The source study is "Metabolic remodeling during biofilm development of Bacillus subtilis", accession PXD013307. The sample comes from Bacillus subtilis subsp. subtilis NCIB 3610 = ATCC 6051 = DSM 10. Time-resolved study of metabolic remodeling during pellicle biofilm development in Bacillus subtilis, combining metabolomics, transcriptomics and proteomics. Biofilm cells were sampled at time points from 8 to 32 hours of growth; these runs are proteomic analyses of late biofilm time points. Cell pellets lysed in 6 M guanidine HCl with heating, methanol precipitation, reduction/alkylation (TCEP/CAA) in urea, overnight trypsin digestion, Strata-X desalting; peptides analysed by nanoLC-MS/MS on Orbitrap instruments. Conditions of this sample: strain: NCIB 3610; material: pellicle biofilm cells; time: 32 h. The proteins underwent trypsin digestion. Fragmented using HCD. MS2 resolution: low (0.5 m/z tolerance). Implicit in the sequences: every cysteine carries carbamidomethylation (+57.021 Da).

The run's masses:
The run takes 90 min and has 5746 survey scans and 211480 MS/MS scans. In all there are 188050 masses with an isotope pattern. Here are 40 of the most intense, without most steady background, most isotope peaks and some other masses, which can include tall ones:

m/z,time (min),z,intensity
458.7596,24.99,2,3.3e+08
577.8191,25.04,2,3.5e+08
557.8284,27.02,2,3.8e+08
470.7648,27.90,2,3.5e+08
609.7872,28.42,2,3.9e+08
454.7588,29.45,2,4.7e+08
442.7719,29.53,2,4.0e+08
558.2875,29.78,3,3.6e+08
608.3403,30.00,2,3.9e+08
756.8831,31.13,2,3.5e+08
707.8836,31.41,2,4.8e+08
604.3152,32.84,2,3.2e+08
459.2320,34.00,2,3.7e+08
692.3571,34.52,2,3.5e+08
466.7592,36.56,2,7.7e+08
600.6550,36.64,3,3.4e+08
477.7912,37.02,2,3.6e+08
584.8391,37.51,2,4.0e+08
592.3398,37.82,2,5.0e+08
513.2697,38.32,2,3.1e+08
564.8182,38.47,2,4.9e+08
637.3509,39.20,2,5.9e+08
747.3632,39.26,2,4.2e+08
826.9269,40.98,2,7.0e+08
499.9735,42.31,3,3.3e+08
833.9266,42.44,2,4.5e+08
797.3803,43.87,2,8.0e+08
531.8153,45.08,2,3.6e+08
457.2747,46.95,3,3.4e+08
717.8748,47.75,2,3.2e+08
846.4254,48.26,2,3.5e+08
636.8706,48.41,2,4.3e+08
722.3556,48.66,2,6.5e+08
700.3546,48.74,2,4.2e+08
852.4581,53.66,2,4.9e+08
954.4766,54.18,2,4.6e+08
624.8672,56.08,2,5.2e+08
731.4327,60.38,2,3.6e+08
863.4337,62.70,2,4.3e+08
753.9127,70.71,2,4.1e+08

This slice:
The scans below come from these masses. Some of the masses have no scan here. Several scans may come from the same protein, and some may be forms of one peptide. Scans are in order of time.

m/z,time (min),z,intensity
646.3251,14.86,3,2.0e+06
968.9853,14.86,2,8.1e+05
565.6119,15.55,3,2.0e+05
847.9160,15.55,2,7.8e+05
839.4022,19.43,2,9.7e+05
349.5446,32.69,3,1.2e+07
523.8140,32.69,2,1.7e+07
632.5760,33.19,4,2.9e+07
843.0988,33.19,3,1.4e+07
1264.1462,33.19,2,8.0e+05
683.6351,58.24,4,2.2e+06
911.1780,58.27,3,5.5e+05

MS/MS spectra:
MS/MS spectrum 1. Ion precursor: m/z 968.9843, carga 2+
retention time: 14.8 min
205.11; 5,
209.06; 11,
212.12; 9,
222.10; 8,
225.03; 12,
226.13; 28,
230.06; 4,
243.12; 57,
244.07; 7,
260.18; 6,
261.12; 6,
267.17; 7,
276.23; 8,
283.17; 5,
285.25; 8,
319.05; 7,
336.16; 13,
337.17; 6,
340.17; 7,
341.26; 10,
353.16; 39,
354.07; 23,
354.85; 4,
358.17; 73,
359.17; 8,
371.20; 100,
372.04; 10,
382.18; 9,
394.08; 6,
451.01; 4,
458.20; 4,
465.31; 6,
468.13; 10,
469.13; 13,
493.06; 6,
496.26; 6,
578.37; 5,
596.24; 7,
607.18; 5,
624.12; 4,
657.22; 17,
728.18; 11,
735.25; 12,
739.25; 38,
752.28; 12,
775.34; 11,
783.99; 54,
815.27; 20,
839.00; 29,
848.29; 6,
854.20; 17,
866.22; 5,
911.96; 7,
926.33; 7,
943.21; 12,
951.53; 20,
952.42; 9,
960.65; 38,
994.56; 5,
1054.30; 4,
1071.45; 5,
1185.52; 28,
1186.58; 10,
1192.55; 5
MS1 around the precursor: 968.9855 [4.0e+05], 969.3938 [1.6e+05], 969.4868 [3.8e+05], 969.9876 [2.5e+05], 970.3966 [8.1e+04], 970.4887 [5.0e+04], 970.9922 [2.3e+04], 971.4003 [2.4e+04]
First choice: NKQPQGVNQQSAGNQPNK
Chance of being right: 0.99
Protein: Translation initiation factor IF-2 (infB, P17889)
Annotated peaks:
261.12  y2
358.17  y3
657.22  y6
728.18  y7
815.27  y8
943.21  y9
1071.45  y10
1185.52  y11
783.99  y15^2
911.96  y17^2
243.12  b2
371.20  b3
468.13  b4
596.24  b5
752.28  b7
866.22  b8
994.56  b9
340.17  y3-H2O
469.13  y4-NH3
926.33  y9-NH3
1054.30  y10-NH3
225.03  b2-H2O
226.13  b2-NH3
353.16  b3-H2O
451.01  b4-NH3
578.37  b5-H2O
848.29  b8-H2O
1192.55  b11-NH3
735.25  b7-NH3 or y14^2
839.00  b16^2 or y16-H2O^2
359.17  y3 iso1
372.04  b3 iso1
1186.58  y11 iso1

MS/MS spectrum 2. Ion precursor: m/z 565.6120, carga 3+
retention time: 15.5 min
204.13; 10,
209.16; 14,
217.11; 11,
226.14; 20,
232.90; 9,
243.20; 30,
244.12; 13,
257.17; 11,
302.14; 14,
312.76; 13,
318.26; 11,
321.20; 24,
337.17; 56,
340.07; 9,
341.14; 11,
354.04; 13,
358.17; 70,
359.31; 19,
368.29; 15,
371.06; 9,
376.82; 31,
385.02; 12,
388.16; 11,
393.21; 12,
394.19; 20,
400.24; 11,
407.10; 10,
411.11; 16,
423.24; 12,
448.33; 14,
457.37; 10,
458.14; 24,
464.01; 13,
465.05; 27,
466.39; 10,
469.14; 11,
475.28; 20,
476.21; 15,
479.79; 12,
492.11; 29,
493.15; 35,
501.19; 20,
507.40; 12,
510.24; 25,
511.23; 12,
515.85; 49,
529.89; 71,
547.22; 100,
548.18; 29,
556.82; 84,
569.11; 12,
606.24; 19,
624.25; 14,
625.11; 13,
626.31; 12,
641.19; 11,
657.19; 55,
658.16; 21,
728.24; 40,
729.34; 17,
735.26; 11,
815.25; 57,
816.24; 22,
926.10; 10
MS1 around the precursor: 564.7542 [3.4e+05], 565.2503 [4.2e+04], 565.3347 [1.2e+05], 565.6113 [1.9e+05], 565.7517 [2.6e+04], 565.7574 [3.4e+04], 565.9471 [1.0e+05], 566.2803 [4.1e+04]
Against scan 1, this peptide measures about 242.14 Da lighter. Recurring here: that scan's y3, y6, y7 and y8. Moved by the same mass: scan 1's b4 to 226.14 (b2 here), b5 to 354.04 (b3 here), b7 to 510.24 (b5 here), b8 to 624.25 (b6 here).
First choice: QPQGVNQQSAGNQPNK
Chance of being right: 0.99
Protein: Translation initiation factor IF-2 (infB, P17889)
Annotated peaks:
358.17  y3
657.19  y6
728.24  y7
815.25  y8
226.14  b2
354.04  b3
411.11  b4
510.24  b5
624.25  b6
376.82  b7^2
341.14  y3-NH3
469.14  y4-NH3
337.17  b3-NH3
393.21  b4-H2O
492.11  b5-H2O
493.15  b5-NH3
606.24  b6-H2O
735.26  y14^2 or b7-NH3
359.31  y3 iso1
658.16  y6 iso1
729.34  y7 iso1
816.24  y8 iso1

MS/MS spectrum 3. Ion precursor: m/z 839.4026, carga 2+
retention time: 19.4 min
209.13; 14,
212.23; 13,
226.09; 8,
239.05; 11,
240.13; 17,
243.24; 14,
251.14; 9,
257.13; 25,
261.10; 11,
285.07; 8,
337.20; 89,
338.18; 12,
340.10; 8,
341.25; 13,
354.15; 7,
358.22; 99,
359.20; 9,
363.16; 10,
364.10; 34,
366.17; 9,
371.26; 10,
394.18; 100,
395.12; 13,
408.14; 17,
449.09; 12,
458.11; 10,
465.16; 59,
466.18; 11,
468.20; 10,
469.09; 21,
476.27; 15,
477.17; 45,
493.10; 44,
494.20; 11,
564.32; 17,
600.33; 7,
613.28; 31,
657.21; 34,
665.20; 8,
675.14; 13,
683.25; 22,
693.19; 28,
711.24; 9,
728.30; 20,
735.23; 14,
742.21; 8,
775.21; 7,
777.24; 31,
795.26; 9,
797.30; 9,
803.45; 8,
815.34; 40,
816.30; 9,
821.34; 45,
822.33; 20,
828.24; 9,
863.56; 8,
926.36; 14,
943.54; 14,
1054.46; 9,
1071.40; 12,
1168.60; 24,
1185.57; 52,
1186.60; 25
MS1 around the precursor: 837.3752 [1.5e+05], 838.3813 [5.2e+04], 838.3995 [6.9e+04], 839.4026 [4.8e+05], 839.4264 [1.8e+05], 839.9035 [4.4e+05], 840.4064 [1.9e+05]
Against scan 2, the neutral mass is about 17.02 Da lighter. The peaks in common include that scan's y3, y6, y7 and y8. Shifted by that mass: that scan's b2 to 209.13, b3 to 337.20, b4 to 394.18, b5 to 493.10.
First choice: [Gln->pyro-Glu]-QPQGVNQQSAGNQPNK
Chance of being right: 0.99
Protein: Translation initiation factor IF-2 (infB, P17889)
Annotated peaks:
261.10  y2
358.22  y3
600.33  y5
657.21  y6
728.30  y7
815.34  y8
408.14  y8^2
943.54  y9
1071.40  y10
1185.57  y11
209.13  b2
337.20  b3
394.18  b4
493.10  b5
735.23  b7
340.10  y3-H2O
468.20  y4-H2O
1054.46  y10-NH3
476.27  b5-NH3
366.17  a4
359.20  y3 iso1
395.12  b4 iso1
494.20  b5 iso1
816.30  y8 iso1
1186.60  y11 iso1

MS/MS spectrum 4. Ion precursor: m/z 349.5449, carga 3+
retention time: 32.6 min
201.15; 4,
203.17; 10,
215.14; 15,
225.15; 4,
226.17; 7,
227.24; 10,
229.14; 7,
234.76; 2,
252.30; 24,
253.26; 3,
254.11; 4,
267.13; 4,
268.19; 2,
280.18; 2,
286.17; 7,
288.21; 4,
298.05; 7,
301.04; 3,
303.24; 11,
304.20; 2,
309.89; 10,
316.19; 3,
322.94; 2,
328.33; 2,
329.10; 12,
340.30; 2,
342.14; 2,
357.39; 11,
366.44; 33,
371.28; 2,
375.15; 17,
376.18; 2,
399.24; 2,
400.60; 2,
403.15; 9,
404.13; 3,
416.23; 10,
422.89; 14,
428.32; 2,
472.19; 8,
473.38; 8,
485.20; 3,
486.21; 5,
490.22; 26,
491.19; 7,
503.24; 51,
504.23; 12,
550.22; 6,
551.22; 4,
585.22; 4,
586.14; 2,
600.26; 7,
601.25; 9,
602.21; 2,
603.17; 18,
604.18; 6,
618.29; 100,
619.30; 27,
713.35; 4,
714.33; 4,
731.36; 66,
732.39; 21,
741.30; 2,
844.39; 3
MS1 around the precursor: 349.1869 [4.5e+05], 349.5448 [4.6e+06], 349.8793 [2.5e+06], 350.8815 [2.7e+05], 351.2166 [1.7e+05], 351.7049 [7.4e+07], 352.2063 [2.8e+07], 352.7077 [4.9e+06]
First choice: TTLLDSIRK
Chance of being right: 0.99
Protein: Translation initiation factor IF-2 (infB, P17889)
Annotated peaks:
303.24  y2
416.23  y3
503.24  y4
252.30  y4^2
618.29  y5
309.89  y5^2
731.36  y6
366.44  y6^2
844.39  y7
422.89  y7^2
203.17  b2
215.14  b4^2
286.17  y2-NH3
399.24  y3-NH3
600.26  y5-H2O
601.25  y5-NH3
713.35  y6-H2O
357.39  y6-H2O^2
288.21  a3
504.23  y4 iso1
602.21  y5-NH3 iso1
619.30  y5 iso1
732.39  y6 iso1

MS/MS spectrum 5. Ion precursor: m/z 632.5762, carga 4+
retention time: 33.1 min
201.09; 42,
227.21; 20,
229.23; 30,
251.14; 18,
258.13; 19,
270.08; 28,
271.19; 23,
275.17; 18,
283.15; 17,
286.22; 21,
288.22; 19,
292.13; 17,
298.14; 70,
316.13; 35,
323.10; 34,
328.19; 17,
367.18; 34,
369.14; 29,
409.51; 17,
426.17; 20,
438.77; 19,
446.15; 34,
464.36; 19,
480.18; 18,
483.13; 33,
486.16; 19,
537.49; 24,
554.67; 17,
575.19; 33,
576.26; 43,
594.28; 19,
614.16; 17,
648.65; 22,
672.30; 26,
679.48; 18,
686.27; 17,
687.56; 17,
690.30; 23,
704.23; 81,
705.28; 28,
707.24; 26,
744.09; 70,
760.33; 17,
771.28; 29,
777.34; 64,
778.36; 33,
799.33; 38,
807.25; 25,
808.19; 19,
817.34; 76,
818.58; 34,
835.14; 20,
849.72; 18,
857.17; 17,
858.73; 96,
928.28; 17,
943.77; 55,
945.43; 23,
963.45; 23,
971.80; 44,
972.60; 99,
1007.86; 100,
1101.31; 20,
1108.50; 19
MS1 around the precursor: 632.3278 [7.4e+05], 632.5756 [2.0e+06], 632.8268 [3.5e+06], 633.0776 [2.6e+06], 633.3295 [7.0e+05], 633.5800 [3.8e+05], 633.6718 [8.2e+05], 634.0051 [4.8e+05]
First choice: VVEGEAGGITQHIGAYQIEENGKK
Chance of being right: 0.99
Protein: Translation initiation factor IF-2 (infB, P17889)
Annotated peaks:
275.17  y2
446.15  y4
575.19  y5
288.22  y5^2
704.23  y6
817.34  y7
945.43  y8
1108.50  y9
554.67  y9^2
744.09  y13^2
858.73  y15^2
943.77  y17^2
971.80  y18^2
1007.86  y19^2
777.34  y22^3
328.19  b3
686.27  y6-H2O
928.28  y8-NH3
367.18  b4-H2O
486.16  a5
705.28  y6 iso1

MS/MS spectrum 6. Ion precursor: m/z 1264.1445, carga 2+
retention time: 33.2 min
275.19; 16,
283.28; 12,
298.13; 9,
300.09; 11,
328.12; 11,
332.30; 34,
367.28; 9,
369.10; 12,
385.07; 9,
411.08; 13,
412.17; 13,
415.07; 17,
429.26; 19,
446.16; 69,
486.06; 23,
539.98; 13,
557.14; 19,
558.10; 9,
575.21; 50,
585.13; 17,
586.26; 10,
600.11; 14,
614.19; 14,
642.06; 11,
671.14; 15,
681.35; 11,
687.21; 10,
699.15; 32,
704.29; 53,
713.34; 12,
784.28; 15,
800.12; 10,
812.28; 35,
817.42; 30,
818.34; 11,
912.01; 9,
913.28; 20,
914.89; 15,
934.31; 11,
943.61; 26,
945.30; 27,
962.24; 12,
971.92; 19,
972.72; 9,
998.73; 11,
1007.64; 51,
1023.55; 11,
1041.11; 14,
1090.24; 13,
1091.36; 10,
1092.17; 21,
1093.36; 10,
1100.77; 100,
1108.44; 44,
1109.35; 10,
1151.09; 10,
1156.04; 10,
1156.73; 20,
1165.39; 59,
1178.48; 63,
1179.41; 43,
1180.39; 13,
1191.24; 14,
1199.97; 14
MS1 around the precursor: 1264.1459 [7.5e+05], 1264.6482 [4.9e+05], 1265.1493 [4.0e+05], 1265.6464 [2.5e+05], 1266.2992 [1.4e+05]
Same neutral mass as scan 5, in a different charge state and at about the same time. The peaks in common include that scan's y5, y6, y7, y8, y9, y17^2, y18^2 and y19^2.
First choice: VVEGEAGGITQHIGAYQIEENGKK
Chance of being right: 0.99
Protein: Translation initiation factor IF-2 (infB, P17889)
Annotated peaks:
275.19  y2
332.30  y3
446.16  y4
575.21  y5
704.29  y6
817.42  y7
945.30  y8
1108.44  y9
914.89  y16^2
943.61  y17^2
971.92  y18^2
1007.64  y19^2
1100.77  y21^2
1165.39  y22^2
328.12  b3
385.07  b4
585.13  b6
642.06  b7
699.15  b8
812.28  b9
913.28  b10
1178.48  b12
687.21  y6-NH3
681.35  b8-H2O
1023.55  b11-H2O
300.09  a3
486.06  a5
614.19  a7
671.14  a8
784.28  a9
557.14  a6 or y5-H2O
818.34  y7 iso1
1109.35  y9 iso1

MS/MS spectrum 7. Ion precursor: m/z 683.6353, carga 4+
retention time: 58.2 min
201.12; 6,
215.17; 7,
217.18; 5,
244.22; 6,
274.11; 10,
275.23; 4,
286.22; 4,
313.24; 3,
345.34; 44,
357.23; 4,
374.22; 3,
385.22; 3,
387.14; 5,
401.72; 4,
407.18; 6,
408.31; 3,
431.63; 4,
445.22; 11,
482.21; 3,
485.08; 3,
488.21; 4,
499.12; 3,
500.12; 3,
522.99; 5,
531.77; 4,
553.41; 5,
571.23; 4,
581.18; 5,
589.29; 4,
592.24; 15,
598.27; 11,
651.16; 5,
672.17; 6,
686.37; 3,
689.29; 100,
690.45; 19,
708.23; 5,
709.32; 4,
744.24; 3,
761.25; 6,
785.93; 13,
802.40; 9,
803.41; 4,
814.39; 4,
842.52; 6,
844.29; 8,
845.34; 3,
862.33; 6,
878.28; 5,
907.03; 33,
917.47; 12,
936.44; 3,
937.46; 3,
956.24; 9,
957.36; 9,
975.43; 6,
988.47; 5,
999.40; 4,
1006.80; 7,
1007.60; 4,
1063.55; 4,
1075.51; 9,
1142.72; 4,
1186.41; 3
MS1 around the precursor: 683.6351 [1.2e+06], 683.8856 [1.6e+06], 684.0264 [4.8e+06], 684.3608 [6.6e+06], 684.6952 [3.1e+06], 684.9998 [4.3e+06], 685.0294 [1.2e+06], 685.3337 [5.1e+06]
First choice: ITFSGTLTVGALAEELGKEPSELIKK
Chance of being right: 0.45
Runners-up: ITFSGTLTVGALAEELGKEPSEIIKK, probability 0.45
Protein: Translation initiation factor IF-2 (infB, P17889)
Annotated peaks for the leading candidate:
814.39  y7
785.93  y14^2
842.52  y15^2
956.24  y18^2
1006.80  y19^2
215.17  b2
802.40  b16^2
488.21  b5-H2O
589.29  b6-H2O

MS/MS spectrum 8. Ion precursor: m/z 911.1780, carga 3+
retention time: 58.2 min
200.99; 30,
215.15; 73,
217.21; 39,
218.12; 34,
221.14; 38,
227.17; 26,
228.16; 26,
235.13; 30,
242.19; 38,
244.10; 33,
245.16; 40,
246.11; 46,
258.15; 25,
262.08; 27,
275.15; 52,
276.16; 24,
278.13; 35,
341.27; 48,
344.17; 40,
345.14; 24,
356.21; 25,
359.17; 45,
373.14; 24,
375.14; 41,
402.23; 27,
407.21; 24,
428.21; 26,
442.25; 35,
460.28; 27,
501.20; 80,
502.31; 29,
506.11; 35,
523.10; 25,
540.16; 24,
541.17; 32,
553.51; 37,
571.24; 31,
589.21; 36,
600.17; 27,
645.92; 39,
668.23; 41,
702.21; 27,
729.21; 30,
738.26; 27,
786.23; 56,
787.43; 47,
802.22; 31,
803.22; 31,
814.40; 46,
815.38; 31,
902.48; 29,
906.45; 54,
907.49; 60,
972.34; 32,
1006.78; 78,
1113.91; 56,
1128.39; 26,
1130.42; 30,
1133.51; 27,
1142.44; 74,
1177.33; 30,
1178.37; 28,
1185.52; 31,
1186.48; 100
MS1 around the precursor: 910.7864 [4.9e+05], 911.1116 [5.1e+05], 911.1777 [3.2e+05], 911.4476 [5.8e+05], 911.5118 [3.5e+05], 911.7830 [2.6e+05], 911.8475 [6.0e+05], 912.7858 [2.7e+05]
First choice: ITFSGTLTVGALAEELGKEPSELIKK
Chance of being right: 0.45
Runners-up: ITFSGTLTVGALAEELGKEPSEIIKK, probability 0.45
Protein: Translation initiation factor IF-2 (infB, P17889)
Annotated peaks for the leading candidate:
275.15  y2
501.20  y4
814.40  y7
1128.39  y10
786.23  y14^2
906.45  y17^2
1006.78  y19^2
1113.91  y21^2
1142.44  y22^2
1185.52  y23^2
215.15  b2
506.11  b5
802.22  b16^2
258.15  y2-NH3
702.21  b7-H2O
902.48  b9-H2O
502.31  y4 iso1

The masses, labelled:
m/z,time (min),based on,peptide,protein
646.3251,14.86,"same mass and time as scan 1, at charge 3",NKQPQGVNQQSAGNQPNK,infB
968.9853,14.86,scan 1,NKQPQGVNQQSAGNQPNK,infB
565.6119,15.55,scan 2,QPQGVNQQSAGNQPNK,infB
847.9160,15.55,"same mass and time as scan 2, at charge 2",QPQGVNQQSAGNQPNK,infB
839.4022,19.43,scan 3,[Gln->pyro-Glu]-QPQGVNQQSAGNQPNK,infB
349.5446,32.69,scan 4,TTLLDSIRK,infB
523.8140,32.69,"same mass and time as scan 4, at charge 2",TTLLDSIRK,infB
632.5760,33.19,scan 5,VVEGEAGGITQHIGAYQIEENGKK,infB
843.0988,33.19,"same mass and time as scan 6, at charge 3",VVEGEAGGITQHIGAYQIEENGKK,infB
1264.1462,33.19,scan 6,VVEGEAGGITQHIGAYQIEENGKK,infB
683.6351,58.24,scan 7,ITFSGTLTVGALAEELGKEPSELIKK (I or L uncertain),infB
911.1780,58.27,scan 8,ITFSGTLTVGALAEELGKEPSELIKK (I or L uncertain),infB

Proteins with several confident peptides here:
- Scans 1, 2, 3, 4, 5, 6, 7 and 8: 5 peptides of Translation initiation factor IF-2 (infB, P17889). These scans cover residues 68-85, 137-162, 233-241 and 244-267 of its 716 residues.